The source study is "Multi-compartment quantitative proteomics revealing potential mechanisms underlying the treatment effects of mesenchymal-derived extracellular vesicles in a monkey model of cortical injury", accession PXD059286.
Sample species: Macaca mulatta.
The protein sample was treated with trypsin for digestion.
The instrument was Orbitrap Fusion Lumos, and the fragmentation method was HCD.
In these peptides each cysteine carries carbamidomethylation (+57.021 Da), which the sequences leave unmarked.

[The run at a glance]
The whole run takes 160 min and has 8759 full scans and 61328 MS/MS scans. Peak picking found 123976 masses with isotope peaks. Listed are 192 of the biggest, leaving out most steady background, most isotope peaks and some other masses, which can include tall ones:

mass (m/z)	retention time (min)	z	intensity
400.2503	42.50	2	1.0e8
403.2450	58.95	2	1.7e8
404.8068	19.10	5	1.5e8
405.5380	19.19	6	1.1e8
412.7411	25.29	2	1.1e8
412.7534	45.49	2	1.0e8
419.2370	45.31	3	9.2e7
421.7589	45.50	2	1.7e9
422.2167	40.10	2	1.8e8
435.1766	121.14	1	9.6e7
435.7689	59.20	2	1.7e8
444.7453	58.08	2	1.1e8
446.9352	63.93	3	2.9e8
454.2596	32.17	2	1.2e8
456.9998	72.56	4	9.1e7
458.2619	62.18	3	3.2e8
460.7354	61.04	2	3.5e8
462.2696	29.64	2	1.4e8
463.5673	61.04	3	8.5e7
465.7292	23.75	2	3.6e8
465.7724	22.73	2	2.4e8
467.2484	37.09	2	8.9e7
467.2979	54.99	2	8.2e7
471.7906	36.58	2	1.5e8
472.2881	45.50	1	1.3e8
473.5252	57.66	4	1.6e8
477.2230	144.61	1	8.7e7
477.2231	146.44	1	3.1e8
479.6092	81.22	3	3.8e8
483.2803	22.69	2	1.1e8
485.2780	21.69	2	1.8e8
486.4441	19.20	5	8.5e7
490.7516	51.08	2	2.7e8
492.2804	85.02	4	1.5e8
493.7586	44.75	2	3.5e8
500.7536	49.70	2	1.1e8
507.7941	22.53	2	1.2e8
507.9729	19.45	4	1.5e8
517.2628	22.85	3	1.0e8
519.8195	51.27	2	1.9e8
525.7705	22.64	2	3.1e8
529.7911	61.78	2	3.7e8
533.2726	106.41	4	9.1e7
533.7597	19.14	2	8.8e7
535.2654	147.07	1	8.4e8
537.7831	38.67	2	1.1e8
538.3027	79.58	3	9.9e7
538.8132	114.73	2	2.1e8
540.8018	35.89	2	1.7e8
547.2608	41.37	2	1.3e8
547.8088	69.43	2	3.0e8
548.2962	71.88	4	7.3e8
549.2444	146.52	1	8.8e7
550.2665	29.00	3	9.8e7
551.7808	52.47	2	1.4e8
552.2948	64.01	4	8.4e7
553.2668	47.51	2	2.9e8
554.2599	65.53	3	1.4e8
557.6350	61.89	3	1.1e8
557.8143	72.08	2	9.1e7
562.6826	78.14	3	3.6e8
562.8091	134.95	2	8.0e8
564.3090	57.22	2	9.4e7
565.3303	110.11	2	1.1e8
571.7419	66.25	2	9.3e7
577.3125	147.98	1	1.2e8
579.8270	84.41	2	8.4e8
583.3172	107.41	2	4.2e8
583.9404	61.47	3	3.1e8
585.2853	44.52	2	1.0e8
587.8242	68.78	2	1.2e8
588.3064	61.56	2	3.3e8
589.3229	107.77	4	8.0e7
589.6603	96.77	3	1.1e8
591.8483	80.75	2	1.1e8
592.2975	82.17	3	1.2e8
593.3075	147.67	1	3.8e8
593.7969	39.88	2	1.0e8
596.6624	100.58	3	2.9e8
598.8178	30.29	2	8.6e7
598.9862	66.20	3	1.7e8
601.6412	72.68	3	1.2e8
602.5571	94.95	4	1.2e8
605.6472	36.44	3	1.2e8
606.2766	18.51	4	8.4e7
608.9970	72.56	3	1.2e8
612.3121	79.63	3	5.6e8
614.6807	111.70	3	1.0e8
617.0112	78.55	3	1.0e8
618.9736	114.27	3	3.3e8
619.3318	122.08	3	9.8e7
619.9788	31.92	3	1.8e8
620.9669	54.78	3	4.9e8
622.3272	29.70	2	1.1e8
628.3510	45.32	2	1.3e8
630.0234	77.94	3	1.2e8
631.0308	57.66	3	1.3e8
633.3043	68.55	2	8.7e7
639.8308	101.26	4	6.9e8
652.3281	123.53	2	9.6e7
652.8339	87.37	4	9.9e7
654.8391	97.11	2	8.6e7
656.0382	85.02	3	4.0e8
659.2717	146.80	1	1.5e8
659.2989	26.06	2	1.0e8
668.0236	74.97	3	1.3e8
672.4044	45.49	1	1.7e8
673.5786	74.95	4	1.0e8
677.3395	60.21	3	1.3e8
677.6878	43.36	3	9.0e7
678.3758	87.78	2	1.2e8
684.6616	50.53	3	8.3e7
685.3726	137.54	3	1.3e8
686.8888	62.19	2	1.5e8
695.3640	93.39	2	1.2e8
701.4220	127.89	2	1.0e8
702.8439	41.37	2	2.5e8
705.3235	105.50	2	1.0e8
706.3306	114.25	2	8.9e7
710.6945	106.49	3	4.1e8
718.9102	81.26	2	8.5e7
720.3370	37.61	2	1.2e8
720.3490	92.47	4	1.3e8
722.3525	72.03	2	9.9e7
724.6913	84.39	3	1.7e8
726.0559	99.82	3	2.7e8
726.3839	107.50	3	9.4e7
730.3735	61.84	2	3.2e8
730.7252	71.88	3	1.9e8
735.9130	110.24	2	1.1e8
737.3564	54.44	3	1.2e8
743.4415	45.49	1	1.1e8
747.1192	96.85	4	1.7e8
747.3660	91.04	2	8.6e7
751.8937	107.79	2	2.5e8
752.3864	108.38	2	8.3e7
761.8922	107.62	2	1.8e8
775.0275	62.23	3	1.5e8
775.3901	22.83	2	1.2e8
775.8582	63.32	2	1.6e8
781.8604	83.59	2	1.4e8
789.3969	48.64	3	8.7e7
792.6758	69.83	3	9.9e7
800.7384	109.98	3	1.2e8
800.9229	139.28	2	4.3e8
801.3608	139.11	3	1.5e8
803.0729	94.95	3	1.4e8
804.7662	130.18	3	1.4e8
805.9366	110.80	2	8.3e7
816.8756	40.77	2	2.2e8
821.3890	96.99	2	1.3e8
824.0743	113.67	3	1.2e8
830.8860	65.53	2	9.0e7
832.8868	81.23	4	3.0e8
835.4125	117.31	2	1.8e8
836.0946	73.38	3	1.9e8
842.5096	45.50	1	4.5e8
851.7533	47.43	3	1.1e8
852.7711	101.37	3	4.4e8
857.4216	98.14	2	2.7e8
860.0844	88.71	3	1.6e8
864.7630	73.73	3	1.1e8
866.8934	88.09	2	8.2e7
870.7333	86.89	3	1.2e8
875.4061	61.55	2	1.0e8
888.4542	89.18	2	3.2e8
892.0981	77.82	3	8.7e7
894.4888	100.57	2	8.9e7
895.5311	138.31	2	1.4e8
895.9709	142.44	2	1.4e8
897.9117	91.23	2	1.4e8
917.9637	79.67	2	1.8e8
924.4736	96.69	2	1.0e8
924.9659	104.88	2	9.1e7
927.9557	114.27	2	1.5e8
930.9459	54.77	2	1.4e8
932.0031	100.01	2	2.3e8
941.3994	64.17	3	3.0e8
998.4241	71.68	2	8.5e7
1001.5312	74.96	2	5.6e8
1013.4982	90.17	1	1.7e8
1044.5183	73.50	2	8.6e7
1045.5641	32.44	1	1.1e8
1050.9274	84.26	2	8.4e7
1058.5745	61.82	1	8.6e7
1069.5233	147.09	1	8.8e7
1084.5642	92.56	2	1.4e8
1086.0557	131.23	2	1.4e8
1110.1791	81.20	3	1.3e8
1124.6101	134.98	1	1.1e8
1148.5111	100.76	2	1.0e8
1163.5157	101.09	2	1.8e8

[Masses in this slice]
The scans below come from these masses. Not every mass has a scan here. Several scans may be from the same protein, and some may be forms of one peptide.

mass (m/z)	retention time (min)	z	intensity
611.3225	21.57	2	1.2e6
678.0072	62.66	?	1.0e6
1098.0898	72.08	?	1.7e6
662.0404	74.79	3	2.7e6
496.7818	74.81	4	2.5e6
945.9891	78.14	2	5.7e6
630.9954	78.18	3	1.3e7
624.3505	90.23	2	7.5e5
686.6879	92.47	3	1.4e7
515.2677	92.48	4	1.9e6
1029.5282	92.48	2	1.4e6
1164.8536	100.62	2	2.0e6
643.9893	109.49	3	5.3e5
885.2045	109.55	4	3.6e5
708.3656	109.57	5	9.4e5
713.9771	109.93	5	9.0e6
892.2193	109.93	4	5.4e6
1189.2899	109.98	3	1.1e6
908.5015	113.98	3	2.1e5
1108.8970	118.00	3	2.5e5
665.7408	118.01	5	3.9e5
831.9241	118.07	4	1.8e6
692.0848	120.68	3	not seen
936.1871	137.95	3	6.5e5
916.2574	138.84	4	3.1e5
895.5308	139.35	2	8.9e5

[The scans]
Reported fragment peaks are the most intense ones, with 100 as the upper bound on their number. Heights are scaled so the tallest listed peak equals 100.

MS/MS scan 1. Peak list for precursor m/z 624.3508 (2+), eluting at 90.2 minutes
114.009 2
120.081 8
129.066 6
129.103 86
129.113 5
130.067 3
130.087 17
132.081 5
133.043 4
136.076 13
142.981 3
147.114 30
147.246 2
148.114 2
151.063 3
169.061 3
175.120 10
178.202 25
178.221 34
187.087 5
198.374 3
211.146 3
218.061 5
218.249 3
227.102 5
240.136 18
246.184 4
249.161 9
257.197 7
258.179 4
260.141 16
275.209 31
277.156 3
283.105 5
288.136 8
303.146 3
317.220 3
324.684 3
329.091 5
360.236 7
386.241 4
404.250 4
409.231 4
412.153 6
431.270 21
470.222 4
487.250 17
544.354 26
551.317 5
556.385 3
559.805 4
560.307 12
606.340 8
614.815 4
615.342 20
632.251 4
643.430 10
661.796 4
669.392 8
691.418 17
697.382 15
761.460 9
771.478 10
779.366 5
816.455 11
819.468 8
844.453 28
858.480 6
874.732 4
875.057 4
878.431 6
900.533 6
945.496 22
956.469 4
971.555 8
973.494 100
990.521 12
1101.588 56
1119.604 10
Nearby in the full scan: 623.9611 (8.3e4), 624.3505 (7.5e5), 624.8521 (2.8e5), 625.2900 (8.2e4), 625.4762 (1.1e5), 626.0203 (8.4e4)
Putative peptide: CGLRPLFEKK - 99%
Protein: Prothrombin (EGK_06305, G7NDG8)
Fragment ions: 120.081 is imm(F) | 129.103 is y1-H2O | 129.113 is imm(R) | 130.087 is y1-NH3 | 133.043 is a1 | 147.114 is y1 | 211.146 is internal-PL | 218.061 is b2 | 257.197 is y2-H2O | 258.179 is y2-NH3 | 275.209 is y2 | 303.146 is a3 | 386.241 is y3-H2O | 404.250 is y3 | 470.222 is b4-NH3 | 487.250 is b4 | 551.317 is y4 | 615.342 is precursor-H2O^2 | 669.392 is a6 | 697.382 is b6 | 761.460 is y6 | 816.455 is a7 | 844.453 is b7 | 900.533 is y7-NH3 | 945.496 is a8 | 956.469 is b8-NH3 | 973.494 is b8 | 1101.588 is b9

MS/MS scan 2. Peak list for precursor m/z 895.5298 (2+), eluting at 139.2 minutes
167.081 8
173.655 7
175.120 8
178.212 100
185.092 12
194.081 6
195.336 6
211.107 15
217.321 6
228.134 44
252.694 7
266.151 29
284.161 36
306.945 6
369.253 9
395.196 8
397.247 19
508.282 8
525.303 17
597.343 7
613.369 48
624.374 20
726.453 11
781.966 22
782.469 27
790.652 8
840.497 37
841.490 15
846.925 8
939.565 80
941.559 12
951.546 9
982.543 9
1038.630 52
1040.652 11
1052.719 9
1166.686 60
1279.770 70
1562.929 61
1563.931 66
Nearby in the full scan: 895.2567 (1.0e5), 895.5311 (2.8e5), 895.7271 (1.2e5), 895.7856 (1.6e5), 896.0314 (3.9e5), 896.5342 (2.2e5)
Putative peptide: VQPSVLQVVNLPIVER - 50%; or VQPSVLQVVNLPLVER - 50%
Protein: Prothrombin (EGK_06305, G7NDG8)
Fragment ions, assuming the first: 167.081 is internal-PS-H2O | 175.120 is y1 | 185.092 is internal-PS | 211.107 is b2-NH3 | 228.134 is b2 | 266.151 is internal-PSV-H2O | 284.161 is internal-PSV | 395.196 is b4-NH3 | 397.247 is internal-PSVL | 525.303 is internal-PSVLQ | 613.369 is y5 | 624.374 is b6 | 726.453 is y6 | 781.966 is y14^2 | 782.469 is y14^2 isotope | 840.497 is y7 | 939.565 is y8 | 1038.630 is y9 | 1166.686 is y10 | 1279.770 is y11 | 1562.929 is y14 | 1563.931 is y14 isotope

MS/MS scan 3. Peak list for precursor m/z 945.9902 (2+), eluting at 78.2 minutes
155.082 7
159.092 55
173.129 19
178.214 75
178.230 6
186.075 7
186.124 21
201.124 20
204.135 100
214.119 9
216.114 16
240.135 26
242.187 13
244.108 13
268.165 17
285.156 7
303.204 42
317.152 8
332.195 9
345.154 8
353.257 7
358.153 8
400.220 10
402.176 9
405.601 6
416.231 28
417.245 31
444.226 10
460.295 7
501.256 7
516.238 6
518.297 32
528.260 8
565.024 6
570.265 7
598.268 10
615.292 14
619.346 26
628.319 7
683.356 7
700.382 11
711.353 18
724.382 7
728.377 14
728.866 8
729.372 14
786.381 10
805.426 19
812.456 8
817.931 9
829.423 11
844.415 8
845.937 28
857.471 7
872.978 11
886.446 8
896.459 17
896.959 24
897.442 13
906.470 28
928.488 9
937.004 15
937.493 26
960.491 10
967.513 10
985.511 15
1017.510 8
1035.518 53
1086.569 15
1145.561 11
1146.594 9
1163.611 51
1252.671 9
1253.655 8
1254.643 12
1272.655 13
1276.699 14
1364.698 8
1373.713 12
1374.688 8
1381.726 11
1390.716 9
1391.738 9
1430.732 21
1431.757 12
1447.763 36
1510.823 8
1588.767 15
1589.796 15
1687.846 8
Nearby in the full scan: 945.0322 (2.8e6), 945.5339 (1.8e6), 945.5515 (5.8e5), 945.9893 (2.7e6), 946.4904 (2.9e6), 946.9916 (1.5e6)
Putative peptide: VTGWGNLKETWTTNVGK - 99%
Protein: Prothrombin (EGK_06305, G7NDG8)
Fragment ions: 159.092 is imm(W) | 173.129 is a2 | 186.124 is y2-H2O | 201.124 is b2 | 204.135 is y2 | 214.119 is internal-NV | 216.114 is internal-GW-CO | 240.135 is b3-H2O | 242.187 is internal-LK | 244.108 is internal-GW | 285.156 is internal-GNL | 303.204 is y3 | 358.153 is internal-WGN | 400.220 is y4-NH3 | 416.231 is a4 | 417.245 is y4 | 444.226 is b4 | 518.297 is y5 | 598.268 is b6-NH3 | 615.292 is b6 | 619.346 is y6 | 628.319 is b11-NH3^2 | 700.382 is a7 | 711.353 is b7-NH3 | 724.382 is y13^2 | 728.377 is b7 | 728.866 is b13-H2O^2 | 729.372 is b13-H2O^2 isotope | 786.381 is b14-NH3^2 | 805.426 is y7 | 844.415 is b15^2 | 845.937 is y15^2 | 896.459 is y16^2 | 896.959 is y16^2 isotope | 906.470 is y8 | 937.493 is precursor-NH3^2 | 967.513 is b9-H2O | 985.511 is b9 | 1017.510 is y9-H2O | 1035.518 is y9 | 1086.569 is b10 | 1146.594 is y10-NH3 | 1163.611 is y10 | 1254.643 is b11-H2O | 1272.655 is b11 | 1276.699 is y11 | 1373.713 is y12-NH3 | 1390.716 is y12 | 1430.732 is y13-NH3 | 1447.763 is y13 | 1588.767 is b14 | 1687.846 is b15

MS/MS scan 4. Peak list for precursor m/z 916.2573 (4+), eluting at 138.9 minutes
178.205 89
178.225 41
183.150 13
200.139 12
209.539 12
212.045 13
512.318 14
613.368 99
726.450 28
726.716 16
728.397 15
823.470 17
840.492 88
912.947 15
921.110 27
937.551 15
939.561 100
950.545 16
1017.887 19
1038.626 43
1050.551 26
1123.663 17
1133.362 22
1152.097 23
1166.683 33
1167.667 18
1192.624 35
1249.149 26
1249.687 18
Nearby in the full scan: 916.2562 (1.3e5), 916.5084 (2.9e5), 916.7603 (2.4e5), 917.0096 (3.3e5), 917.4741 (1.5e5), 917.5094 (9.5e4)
Putative peptide: VTGWGNLKETWTTNVGKVQPSVLQVVNLPIVER - 60%
Protein: Prothrombin (EGK_06305, G7NDG8), if the peptide is right
Fragment ions: 613.368 is y5 | 726.450 is y6 | 823.470 is y7-NH3 | 840.492 is y7 | 939.561 is y8 | 1038.626 is y9 | 1050.551 is b19^2 | 1166.683 is y10

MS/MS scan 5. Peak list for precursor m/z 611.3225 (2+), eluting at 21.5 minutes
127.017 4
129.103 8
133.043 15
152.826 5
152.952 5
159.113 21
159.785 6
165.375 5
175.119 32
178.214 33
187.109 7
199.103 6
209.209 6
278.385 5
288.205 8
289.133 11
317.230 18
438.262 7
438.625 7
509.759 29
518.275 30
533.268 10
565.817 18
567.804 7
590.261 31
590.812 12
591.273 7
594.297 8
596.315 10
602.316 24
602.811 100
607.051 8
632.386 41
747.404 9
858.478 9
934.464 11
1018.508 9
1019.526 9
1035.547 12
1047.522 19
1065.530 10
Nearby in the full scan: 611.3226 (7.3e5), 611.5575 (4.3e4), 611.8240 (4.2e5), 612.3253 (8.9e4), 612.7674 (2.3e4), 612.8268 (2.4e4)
Putative peptide: SVCKDSTRIR - 99%
Protein: Prothrombin (EGK_06305, G7NDG8)
Fragment ions: 133.043 is imm(C(cam)) | 159.113 is a2 | 175.119 is y1 | 187.109 is b2 | 288.205 is y2 | 289.133 is internal-CK | 438.262 is y7^2 | 509.759 is y8-NH3^2 | 518.275 is y8^2 | 567.804 is y9^2 | 590.261 is b5 | 602.316 is precursor-H2O^2 | 602.811 is precursor-NH3^2 | 632.386 is y5 | 747.404 is y6 | 858.478 is y7-NH3 | 1018.508 is y8-NH3 | 1035.547 is y8 | 1047.522 is b9

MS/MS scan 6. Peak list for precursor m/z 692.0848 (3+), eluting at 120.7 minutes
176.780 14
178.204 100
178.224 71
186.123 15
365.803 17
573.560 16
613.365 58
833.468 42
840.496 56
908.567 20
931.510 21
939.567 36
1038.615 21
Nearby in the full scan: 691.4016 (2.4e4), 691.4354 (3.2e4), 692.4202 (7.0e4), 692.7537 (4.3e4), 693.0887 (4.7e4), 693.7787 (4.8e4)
Putative peptide: VGKVQPSVLQVVNLPIVER - 90%
Protein: Prothrombin (EGK_06305, G7NDG8)
Fragment ions: 613.365 is y5 | 840.496 is y7 | 908.567 is b9 | 939.567 is y8 | 1038.615 is y9

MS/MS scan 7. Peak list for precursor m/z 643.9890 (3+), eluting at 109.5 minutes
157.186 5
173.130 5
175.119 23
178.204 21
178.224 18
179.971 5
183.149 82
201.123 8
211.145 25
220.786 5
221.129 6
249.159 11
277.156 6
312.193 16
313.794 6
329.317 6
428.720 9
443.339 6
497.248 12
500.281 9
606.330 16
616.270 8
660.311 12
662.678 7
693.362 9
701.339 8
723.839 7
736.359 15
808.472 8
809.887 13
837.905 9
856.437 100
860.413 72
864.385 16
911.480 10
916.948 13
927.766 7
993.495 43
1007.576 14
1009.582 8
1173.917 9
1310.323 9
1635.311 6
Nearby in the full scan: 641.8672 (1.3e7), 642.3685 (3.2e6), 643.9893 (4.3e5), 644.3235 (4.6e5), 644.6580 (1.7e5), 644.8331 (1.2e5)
Putative peptide: PITFSDYIHPVCLPDR - 99%
Protein: Prothrombin (EGK_06305, G7NDG8)
Fragment ions: 175.119 is y1 | 183.149 is a2 | 211.145 is b2 | 249.159 is internal-YI-CO | 277.156 is internal-YI | 312.193 is b3 | 428.720 is y7^2 | 497.248 is y8^2 | 500.281 is y4 | 660.311 is y5 | 736.359 is y12^2 | 809.887 is y13^2 | 856.437 is y7 | 860.413 is y14^2 | 916.948 is y15^2 | 993.495 is y8

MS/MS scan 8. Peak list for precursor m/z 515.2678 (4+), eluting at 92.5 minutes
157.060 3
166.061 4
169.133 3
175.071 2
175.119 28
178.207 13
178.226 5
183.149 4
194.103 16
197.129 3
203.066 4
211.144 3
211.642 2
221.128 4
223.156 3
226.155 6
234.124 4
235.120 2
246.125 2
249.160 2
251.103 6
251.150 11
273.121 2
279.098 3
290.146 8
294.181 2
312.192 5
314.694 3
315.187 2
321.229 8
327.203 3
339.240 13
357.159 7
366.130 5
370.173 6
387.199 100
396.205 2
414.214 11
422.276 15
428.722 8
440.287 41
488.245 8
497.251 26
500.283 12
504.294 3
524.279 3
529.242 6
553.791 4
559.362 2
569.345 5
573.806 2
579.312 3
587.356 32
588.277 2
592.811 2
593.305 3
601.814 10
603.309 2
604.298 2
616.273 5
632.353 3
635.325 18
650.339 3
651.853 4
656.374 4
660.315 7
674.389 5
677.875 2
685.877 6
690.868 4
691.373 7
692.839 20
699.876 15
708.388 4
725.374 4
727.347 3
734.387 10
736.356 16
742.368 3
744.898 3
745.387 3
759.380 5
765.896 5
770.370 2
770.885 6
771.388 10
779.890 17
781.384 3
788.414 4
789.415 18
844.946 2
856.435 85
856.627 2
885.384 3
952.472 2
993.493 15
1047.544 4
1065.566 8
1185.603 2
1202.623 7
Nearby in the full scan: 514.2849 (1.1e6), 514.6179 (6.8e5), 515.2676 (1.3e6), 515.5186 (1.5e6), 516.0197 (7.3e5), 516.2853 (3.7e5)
Relative to scan 7, this peptide measures about 128.10 Da heavier. Shared peaks include that scan's y1, y4, y5, y7, y7^2, y8, y8^2 and y12^2. Shifted by that mass: that scan's b2 to 339.240 (b3 here), b3 to 440.287 (b4 here).
Putative peptide: KPITFSDYIHPVCLPDR - 99%
Protein: Prothrombin (EGK_06305, G7NDG8)
Fragment ions: 169.133 is internal-PV-CO | 175.071 is internal-SD-CO | 175.119 is y1 | 183.149 is internal-PI-CO | 194.103 is y3^2 | 197.129 is internal-PV | 203.066 is internal-SD | 211.144 is internal-PI | 211.642 is b4-H2O^2 | 223.156 is internal-IH-CO | 226.155 is b2 | 235.120 is internal-HP | 251.103 is internal-DY-CO | 251.150 is internal-IH | 273.121 is y2-NH3 | 279.098 is internal-DY | 290.146 is y2 | 294.181 is b5^2 | 312.192 is internal-PIT | 321.229 is b3-H2O | 339.240 is b3 | 357.159 is internal-PVC | 366.130 is internal-SDY | 370.173 is y3-NH3 | 387.199 is y3 | 414.214 is internal-YIH | 422.276 is b4-H2O | 428.722 is y7^2 | 440.287 is b4 | 488.245 is y8-H2O^2 | 497.251 is y8^2 | 500.283 is y4 | 524.279 is b9-H2O^2 | 529.242 is internal-DYIH | 553.791 is y9^2 | 559.362 is a5 | 569.345 is b5-H2O | 587.356 is b5 | 592.811 is b10-H2O^2 | 593.305 is b10-NH3^2 | 601.814 is b10^2 | 635.325 is y10^2 | 650.339 is b11^2 | 656.374 is b6-H2O | 660.315 is y5 | 674.389 is b6 | 690.868 is b12-H2O^2 | 691.373 is b12-H2O^2 isotope | 692.839 is y11^2 | 699.876 is b12^2 | 727.347 is y12-H2O^2 | 736.356 is y12^2 | 759.380 is y6 | 770.885 is b13-H2O^2 | 771.388 is b13-H2O^2 isotope | 779.890 is b13^2 | 789.415 is b7 | 856.435 is y7 | 952.472 is b8 | 993.493 is y8 | 1047.544 is b9-H2O | 1065.566 is b9 | 1185.603 is b10-NH3 | 1202.623 is b10

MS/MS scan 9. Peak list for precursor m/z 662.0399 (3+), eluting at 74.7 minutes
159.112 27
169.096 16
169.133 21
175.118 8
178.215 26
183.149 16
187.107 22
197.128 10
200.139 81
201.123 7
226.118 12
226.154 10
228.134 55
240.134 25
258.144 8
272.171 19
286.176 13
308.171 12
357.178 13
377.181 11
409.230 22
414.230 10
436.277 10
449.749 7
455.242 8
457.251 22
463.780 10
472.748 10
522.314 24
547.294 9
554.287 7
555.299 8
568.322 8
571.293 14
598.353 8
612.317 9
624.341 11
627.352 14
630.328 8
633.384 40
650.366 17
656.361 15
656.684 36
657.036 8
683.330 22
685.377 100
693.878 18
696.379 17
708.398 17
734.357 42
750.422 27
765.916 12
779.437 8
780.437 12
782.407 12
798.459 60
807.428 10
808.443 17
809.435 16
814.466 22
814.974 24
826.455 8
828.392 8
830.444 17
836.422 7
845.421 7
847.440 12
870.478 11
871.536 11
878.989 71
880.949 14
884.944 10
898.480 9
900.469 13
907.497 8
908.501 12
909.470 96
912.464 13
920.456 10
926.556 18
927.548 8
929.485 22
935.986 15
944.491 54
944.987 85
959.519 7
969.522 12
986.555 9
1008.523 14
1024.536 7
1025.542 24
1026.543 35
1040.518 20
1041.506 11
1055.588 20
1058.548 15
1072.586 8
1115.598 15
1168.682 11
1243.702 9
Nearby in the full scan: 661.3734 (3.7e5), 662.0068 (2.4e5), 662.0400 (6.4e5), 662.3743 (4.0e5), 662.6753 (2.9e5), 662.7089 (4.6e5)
Putative peptide: NIEKISMLEKIYIHPR - 99%
Protein: Prothrombin (EGK_06305, G7NDG8)
Fragment ions: 175.118 is y1 | 200.139 is a2 | 228.134 is b2 | 272.171 is y2 | 357.178 is b3 | 409.230 is y3 | 463.780 is y7^2 | 522.314 is y4 | 598.353 is b5 | 650.366 is b11^2 | 656.361 is precursor-NH3^3 | 685.377 is b6 | 693.878 is y11^2 | 750.422 is y12^2 | 779.437 is b13-H2O^2 | 798.459 is y6 | 814.466 is y13^2 | 814.974 is y13^2 isotope | 870.478 is y14-NH3^2 | 878.989 is y14^2 | 926.556 is y7 | 1055.588 is y8 | 1058.548 is b9 | 1168.682 is y9

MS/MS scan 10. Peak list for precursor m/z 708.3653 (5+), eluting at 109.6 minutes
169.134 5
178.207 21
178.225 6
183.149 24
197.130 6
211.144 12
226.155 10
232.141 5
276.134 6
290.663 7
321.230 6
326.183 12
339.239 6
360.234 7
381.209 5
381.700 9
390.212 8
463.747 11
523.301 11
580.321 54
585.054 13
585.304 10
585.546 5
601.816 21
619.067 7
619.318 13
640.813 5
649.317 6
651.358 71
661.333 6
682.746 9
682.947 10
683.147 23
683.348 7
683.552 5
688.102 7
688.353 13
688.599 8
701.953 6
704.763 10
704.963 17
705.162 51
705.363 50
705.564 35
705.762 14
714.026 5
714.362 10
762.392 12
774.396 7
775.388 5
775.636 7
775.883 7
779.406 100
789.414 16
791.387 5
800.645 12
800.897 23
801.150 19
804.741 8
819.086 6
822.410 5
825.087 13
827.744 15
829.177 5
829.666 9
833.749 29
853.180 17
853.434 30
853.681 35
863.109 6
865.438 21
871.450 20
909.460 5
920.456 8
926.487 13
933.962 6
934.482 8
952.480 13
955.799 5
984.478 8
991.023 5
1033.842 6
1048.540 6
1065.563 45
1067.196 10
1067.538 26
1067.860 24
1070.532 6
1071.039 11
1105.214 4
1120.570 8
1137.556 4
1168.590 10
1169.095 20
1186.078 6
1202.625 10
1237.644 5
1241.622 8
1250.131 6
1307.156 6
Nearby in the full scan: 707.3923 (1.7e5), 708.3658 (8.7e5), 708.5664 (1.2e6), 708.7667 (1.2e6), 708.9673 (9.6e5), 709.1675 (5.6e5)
Compared with scan 8, this peptide measures about 1479.75 Da heavier. Recurring here: scan 8's b2, b3, b7, b8, b9, b10 and b10^2. Moved by the same mass, divided by the ion's charge: scan 8's y7^2 to 1168.590 (y21^2 here).
Putative peptide: KPITFSDYIHPVCLPDRETAASLFQAGYKGR - 99%
Protein: Prothrombin (EGK_06305, G7NDG8)
Fragment ions: 169.134 is internal-PV-CO | 183.149 is internal-PI-CO | 197.130 is internal-PV | 211.144 is internal-PI | 226.155 is b2 | 232.141 is y2 | 276.134 is internal-FQ | 290.663 is y5^2 | 321.230 is b3-H2O | 326.183 is y6^2 | 339.239 is b3 | 360.234 is y3 | 381.700 is y7-NH3^2 | 390.212 is y7^2 | 463.747 is y8^2 | 523.301 is y4 | 580.321 is y5 | 601.816 is b10^2 | 651.358 is y6 | 682.746 is y30^5 | 682.947 is y30^5 isotope | 683.147 is y30^5 2nd isotope | 683.348 is y30^5 3rd isotope | 704.763 is precursor-H2O^5 | 704.963 is precursor-NH3^5 | 705.162 is precursor-NH3^5 isotope | 705.363 is precursor-NH3^5 2nd isotope | 705.564 is precursor-NH3^5 3rd isotope | 714.026 is y19^3 | 714.362 is y19^3 isotope | 762.392 is y7-NH3 | 789.414 is b7 | 804.741 is b21^3 | 825.087 is y22^3 | 833.749 is b22^3 | 871.450 is b23^3 | 909.460 is y8-NH3 | 926.487 is y8 | 952.480 is b8 | 984.478 is y26^3 | 1048.540 is b9-NH3 | 1065.563 is b9 | 1067.196 is y28^3 | 1067.538 is y28^3 isotope | 1070.532 is y19^2 | 1071.039 is y19^2 isotope | 1168.590 is y21^2 | 1169.095 is y21^2 isotope | 1202.625 is b10 | 1241.622 is b22-NH3^2 | 1250.131 is b22^2

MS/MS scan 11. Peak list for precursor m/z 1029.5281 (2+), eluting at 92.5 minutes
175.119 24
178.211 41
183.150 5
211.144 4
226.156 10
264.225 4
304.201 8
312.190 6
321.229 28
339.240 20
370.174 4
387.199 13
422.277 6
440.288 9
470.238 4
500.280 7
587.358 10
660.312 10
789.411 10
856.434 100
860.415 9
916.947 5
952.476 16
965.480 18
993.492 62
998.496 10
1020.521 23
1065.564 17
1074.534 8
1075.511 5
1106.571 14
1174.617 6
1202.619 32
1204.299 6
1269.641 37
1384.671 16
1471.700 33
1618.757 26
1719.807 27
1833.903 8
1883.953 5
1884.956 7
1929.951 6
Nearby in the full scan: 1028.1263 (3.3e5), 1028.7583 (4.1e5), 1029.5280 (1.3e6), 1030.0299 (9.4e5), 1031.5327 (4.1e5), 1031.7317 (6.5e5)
The same neutral mass as scan 8, at another charge and at about the same time. Shared peaks include that scan's b9, b10, y1, y3, y4, y5, y7 and y8.
Putative peptide: KPITFSDYIHPVCLPDR - 99%
Protein: Prothrombin (EGK_06305, G7NDG8)
Fragment ions: 175.119 is y1 | 183.150 is internal-PI-CO | 211.144 is internal-PI | 226.156 is b2 | 312.190 is internal-PIT | 321.229 is b3-H2O | 339.240 is b3 | 370.174 is y3-NH3 | 387.199 is y3 | 422.277 is b4-H2O | 440.288 is b4 | 500.280 is y4 | 587.358 is b5 | 660.312 is y5 | 789.411 is b7 | 856.434 is y7 | 860.415 is y14^2 | 916.947 is y15^2 | 952.476 is b8 | 965.480 is y16^2 | 993.492 is y8 | 1020.521 is precursor-H2O^2 | 1065.564 is b9 | 1106.571 is y9 | 1174.617 is a10 | 1202.619 is b10 | 1269.641 is y10 | 1384.671 is y11 | 1471.700 is y12 | 1618.757 is y13 | 1719.807 is y14 | 1883.953 is b16 | 1884.956 is b16 isotope | 1929.951 is y16

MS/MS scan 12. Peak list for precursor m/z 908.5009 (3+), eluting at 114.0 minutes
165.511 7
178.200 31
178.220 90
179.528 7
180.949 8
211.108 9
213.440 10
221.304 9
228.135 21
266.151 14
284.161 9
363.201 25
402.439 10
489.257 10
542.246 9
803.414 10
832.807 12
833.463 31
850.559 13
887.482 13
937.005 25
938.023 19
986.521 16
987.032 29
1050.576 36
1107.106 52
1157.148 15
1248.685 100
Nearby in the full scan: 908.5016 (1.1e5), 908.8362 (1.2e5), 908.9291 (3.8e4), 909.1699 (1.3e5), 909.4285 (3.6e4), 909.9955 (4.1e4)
Putative peptide: VQPSVLQVVNLPIVERSVCKDSTR - 90%
Protein: Prothrombin (EGK_06305, G7NDG8)
Fragment ions: 211.108 is b2-NH3 | 228.135 is b2 | 266.151 is internal-PSV-H2O | 284.161 is internal-PSV | 363.201 is y3 | 887.482 is y15^2 | 937.005 is y16^2 | 986.521 is y17^2 | 1050.576 is y18^2 | 1107.106 is y19^2 | 1248.685 is y22^2

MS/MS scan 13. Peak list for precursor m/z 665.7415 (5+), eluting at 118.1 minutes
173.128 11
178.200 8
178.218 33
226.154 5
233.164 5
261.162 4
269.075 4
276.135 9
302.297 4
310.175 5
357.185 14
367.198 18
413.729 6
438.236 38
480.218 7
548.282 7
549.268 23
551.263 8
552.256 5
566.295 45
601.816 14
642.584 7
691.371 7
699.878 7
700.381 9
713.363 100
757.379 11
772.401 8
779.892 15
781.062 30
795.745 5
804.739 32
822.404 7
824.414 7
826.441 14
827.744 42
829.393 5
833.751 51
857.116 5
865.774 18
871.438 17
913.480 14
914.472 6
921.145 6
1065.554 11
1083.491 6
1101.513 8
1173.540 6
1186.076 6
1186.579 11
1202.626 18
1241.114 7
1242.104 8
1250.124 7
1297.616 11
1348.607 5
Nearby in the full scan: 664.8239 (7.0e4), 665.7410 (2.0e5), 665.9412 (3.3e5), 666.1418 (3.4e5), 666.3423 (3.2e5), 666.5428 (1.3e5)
Relative to scan 10, this peptide measures about 213.12 Da lighter. Shared peaks include that scan's b2, b9, b10, b10^2, b21^3, b22^2, b22^3 and b23^3. Shifted by that mass, divided by the ion's charge: scan 10's y4 to 310.175 (y2 here), y5 to 367.198 (y3 here), y6 to 438.236 (y4 here), y8 to 713.363 (y6 here), y8^2 to 357.185 (y6^2 here).
Putative peptide: KPITFSDYIHPVCLPDRETAASLFQAGYK - 99%
Protein: Prothrombin (EGK_06305, G7NDG8)
Fragment ions: 226.154 is b2 | 233.164 is internal-LF-CO | 261.162 is internal-LF | 276.135 is internal-FQ | 310.175 is y2 | 357.185 is y6^2 | 367.198 is y3 | 413.729 is y7^2 | 438.236 is y4 | 549.268 is y5-NH3 | 566.295 is y5 | 601.816 is b10^2 | 699.878 is b12^2 | 700.381 is b12^2 isotope | 713.363 is y6 | 757.379 is b19^3 | 779.892 is b13^2 | 781.062 is b20^3 | 804.739 is b21^3 | 826.441 is y7 | 833.751 is b22^3 | 871.438 is b23^3 | 913.480 is y8 | 1065.554 is b9 | 1202.626 is b10 | 1241.114 is b22-H2O^2 | 1250.124 is b22^2

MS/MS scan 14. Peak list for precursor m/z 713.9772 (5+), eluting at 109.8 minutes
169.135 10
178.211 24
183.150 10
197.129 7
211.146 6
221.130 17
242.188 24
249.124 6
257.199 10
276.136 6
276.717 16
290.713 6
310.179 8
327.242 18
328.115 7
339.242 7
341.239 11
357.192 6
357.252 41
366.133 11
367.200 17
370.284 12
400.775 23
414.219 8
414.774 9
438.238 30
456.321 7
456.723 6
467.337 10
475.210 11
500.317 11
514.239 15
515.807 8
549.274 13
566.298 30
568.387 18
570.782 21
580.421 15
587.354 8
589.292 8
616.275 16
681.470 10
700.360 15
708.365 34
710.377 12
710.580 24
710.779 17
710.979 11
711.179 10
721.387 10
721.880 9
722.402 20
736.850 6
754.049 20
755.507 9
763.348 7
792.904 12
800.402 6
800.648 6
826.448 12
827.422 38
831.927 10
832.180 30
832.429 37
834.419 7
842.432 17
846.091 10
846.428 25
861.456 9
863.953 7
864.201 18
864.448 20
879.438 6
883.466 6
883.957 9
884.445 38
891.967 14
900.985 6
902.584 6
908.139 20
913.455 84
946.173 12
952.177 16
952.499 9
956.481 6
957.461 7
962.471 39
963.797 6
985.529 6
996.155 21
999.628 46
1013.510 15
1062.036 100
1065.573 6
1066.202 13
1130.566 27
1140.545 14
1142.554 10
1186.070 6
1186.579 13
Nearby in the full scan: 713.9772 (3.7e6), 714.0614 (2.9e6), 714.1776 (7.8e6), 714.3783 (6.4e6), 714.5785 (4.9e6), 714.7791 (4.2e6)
Against scan 13, the neutral mass is about 241.18 Da heavier. Shared peaks include that scan's y2, y3, y4, y5, y6^2 and y7. Shifted by that mass, divided by the ion's charge: scan 13's b2 to 467.337 (b4 here), b10^2 to 722.402 (b12^2 here), b20^3 to 861.456 (b22^3 here).
Putative peptide: LKKPITFSDYIHPVCLPDRETAASLFQAGYK - 99%
Protein: Prothrombin (EGK_06305, G7NDG8)
Fragment ions: 169.135 is internal-PV-CO | 183.150 is internal-PI-CO | 197.129 is internal-PV | 211.146 is internal-PI | 221.130 is internal-TF-CO | 242.188 is b2 | 249.124 is internal-TF | 257.199 is internal-KK | 276.136 is internal-FQ | 290.713 is b5^2 | 310.179 is y2 | 339.242 is internal-KPI | 341.239 is b6^2 | 357.192 is y6^2 | 366.133 is internal-SDY | 367.200 is y3 | 370.284 is b3 | 414.219 is internal-YIH | 414.774 is b7^2 | 438.238 is y4 | 467.337 is b4 | 515.807 is b9^2 | 549.274 is y5-NH3 | 566.298 is y5 | 580.421 is b5 | 681.470 is b6 | 708.365 is y19^3 | 710.377 is precursor-H2O^5 | 710.580 is precursor-NH3^5 | 710.779 is precursor-NH3^5 isotope | 710.979 is precursor-NH3^5 2nd isotope | 711.179 is precursor-NH3^5 3rd isotope | 721.387 is y13^2 | 722.402 is b12^2 | 754.049 is y20^3 | 826.448 is y7 | 827.422 is y15^2 | 846.091 is y22^3 | 846.428 is y22^3 isotope | 861.456 is b22^3 | 883.957 is y16^2 | 884.445 is y23^3 | 891.967 is b15-NH3^2 | 913.455 is y24^3 | 962.471 is y25^3 | 996.155 is y26^3 | 1013.510 is y18^2 | 1062.036 is y19^2 | 1066.202 is y28^3 | 1130.566 is y20^2

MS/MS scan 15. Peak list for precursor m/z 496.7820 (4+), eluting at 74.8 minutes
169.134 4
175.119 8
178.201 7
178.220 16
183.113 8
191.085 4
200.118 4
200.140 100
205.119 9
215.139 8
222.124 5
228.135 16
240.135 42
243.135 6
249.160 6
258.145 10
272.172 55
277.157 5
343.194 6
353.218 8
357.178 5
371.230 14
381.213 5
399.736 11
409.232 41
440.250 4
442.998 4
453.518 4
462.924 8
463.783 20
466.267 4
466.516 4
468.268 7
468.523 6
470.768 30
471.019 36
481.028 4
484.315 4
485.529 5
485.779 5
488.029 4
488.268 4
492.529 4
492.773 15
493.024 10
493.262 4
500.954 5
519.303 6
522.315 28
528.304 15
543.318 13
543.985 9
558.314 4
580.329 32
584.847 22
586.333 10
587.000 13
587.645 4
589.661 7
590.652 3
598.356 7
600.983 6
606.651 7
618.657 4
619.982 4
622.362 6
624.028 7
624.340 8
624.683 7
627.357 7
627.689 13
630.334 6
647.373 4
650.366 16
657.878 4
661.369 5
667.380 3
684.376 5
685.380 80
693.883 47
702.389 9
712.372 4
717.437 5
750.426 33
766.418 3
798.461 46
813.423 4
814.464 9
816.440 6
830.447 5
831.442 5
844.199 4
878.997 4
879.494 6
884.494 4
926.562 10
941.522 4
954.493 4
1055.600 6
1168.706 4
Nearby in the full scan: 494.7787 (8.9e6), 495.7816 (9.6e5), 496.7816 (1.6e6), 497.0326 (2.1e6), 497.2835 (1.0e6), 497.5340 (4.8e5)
Same neutral mass as scan 9, at another charge and at about the same time. Shared peaks include scan 9's y4, y6, y7, y7^2, y8, y11^2, y12^2 and y14^2.
Putative peptide: NIEKISMLEKIYIHPR - 99%
Protein: Prothrombin (EGK_06305, G7NDG8)
Fragment ions: 175.119 is y1 | 200.140 is a2 | 205.119 is y3^2 | 215.139 is internal-IE-CO | 228.135 is b2 | 240.135 is internal-EK-H2O | 243.135 is internal-IE | 249.160 is internal-IY-CO | 258.145 is internal-EK | 272.172 is y2 | 277.157 is internal-IY | 353.218 is internal-IEK-H2O | 357.178 is b3 | 371.230 is internal-IEK | 399.736 is y6^2 | 409.232 is y3 | 462.924 is y11^3 | 463.783 is y7^2 | 484.315 is internal-IEKI | 488.268 is b12^3 | 492.529 is precursor-NH3^4 | 519.303 is y8-H2O^2 | 522.315 is y4 | 528.304 is y8^2 | 543.318 is y13^3 | 584.847 is y9^2 | 586.333 is y14^3 | 598.356 is b5 | 624.028 is y15^3 | 650.366 is b11^2 | 667.380 is b6-H2O | 693.883 is y11^2 | 750.426 is y12^2 | 798.461 is y6 | 878.997 is y14^2 | 879.494 is y14^2 isotope | 926.562 is y7 | 1055.600 is y8

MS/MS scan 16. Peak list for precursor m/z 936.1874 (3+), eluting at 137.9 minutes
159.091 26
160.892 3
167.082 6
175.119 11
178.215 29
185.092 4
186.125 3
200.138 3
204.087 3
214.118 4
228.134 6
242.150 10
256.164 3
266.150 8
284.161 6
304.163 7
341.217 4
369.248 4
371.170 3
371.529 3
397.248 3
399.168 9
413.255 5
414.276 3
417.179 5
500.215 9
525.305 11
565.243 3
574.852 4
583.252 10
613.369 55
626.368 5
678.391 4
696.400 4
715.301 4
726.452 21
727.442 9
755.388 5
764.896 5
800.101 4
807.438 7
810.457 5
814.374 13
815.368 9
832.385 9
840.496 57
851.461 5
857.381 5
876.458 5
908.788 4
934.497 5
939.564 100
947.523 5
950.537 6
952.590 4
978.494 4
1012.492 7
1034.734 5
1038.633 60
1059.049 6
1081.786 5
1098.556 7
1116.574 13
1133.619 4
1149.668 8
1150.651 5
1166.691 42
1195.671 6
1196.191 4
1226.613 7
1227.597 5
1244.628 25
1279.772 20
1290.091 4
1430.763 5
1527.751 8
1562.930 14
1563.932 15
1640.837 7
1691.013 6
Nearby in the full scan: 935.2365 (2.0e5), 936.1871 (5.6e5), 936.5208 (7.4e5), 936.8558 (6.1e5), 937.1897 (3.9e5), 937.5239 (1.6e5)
Relative to scan 6, this peptide measures about 732.31 Da heavier. Recurring here: that scan's y5, y7, y8 and y9.
Putative peptide: ETWTTNVGKVQPSVLQVVNLPIVER - 99%
Protein: Prothrombin (EGK_06305, G7NDG8)
Fragment ions: 159.091 is imm(W) | 167.082 is internal-PS-H2O | 175.119 is y1 | 185.092 is internal-PS | 186.125 is internal-GK | 200.138 is internal-VQ-CO | 214.118 is internal-NV | 228.134 is internal-VQ | 242.150 is internal-LQ | 266.150 is internal-PSV-H2O | 284.161 is internal-PSV | 304.163 is y2 | 341.217 is internal-VLQ | 397.248 is internal-PSVL | 399.168 is b3-H2O | 417.179 is b3 | 500.215 is b4-H2O | 525.305 is internal-PSVLQ | 613.369 is y5 | 715.301 is b6-H2O | 726.452 is y6 | 755.388 is b14-H2O^2 | 814.374 is b7-H2O | 815.368 is b7-NH3 | 832.385 is b7 | 840.496 is y7 | 876.458 is b16-NH3^2 | 934.497 is b17^2 | 939.564 is y8 | 1038.633 is y9 | 1098.556 is b10-H2O | 1116.574 is b10 | 1149.668 is y10-NH3 | 1166.691 is y10 | 1226.613 is b11-H2O | 1227.597 is b11-NH3 | 1244.628 is b11 | 1279.772 is y11 | 1562.930 is y14 | 1563.932 is y14 isotope

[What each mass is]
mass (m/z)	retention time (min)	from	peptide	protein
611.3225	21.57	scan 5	SVCKDSTRIR	Prothrombin (G7NDG8)
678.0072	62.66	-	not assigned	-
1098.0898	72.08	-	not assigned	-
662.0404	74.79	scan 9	NIEKISMLEKIYIHPR	Prothrombin (G7NDG8)
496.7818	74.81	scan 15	NIEKISMLEKIYIHPR	Prothrombin (G7NDG8)
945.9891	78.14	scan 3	VTGWGNLKETWTTNVGK	Prothrombin (G7NDG8)
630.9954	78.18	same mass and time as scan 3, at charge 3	VTGWGNLKETWTTNVGK	Prothrombin (G7NDG8)
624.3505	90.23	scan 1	CGLRPLFEKK	Prothrombin (G7NDG8)
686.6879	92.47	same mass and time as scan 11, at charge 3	KPITFSDYIHPVCLPDR	Prothrombin (G7NDG8)
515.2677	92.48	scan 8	KPITFSDYIHPVCLPDR	Prothrombin (G7NDG8)
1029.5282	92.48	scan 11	KPITFSDYIHPVCLPDR	Prothrombin (G7NDG8)
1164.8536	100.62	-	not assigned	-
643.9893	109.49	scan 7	PITFSDYIHPVCLPDR	Prothrombin (G7NDG8)
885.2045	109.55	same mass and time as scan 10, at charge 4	KPITFSDYIHPVCLPDRETAASLFQAGYKGR	Prothrombin (G7NDG8)
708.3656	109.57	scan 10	KPITFSDYIHPVCLPDRETAASLFQAGYKGR	Prothrombin (G7NDG8)
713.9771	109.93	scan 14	LKKPITFSDYIHPVCLPDRETAASLFQAGYK	Prothrombin (G7NDG8)
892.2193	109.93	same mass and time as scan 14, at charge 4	LKKPITFSDYIHPVCLPDRETAASLFQAGYK	Prothrombin (G7NDG8)
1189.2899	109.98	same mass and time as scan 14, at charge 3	LKKPITFSDYIHPVCLPDRETAASLFQAGYK	Prothrombin (G7NDG8)
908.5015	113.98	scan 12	VQPSVLQVVNLPIVERSVCKDSTR	Prothrombin (G7NDG8)
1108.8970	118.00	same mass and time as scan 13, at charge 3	KPITFSDYIHPVCLPDRETAASLFQAGYK	Prothrombin (G7NDG8)
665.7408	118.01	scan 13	KPITFSDYIHPVCLPDRETAASLFQAGYK	Prothrombin (G7NDG8)
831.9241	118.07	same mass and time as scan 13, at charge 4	KPITFSDYIHPVCLPDRETAASLFQAGYK	Prothrombin (G7NDG8)
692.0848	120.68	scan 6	VGKVQPSVLQVVNLPIVER	Prothrombin (G7NDG8)
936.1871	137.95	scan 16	ETWTTNVGKVQPSVLQVVNLPIVER	Prothrombin (G7NDG8)
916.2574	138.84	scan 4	VTGWGNLKETWTTNVGKVQPSVLQVVNLPIVER (uncertain)	Prothrombin (G7NDG8), if the peptide is right
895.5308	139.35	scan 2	VQPSVLQVVNLPIVER (I or L uncertain)	Prothrombin (G7NDG8)

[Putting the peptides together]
- Scans 1, 2, 3, 5, 6, 7, 8, 9, 10, 11, 12, 13, 14, 15 and 16: 13 peptides of Prothrombin (EGK_06305, G7NDG8). These scans cover residues 334-343, 435-450 and 466-541 of its 620 residues. Scan 4 may belong here too.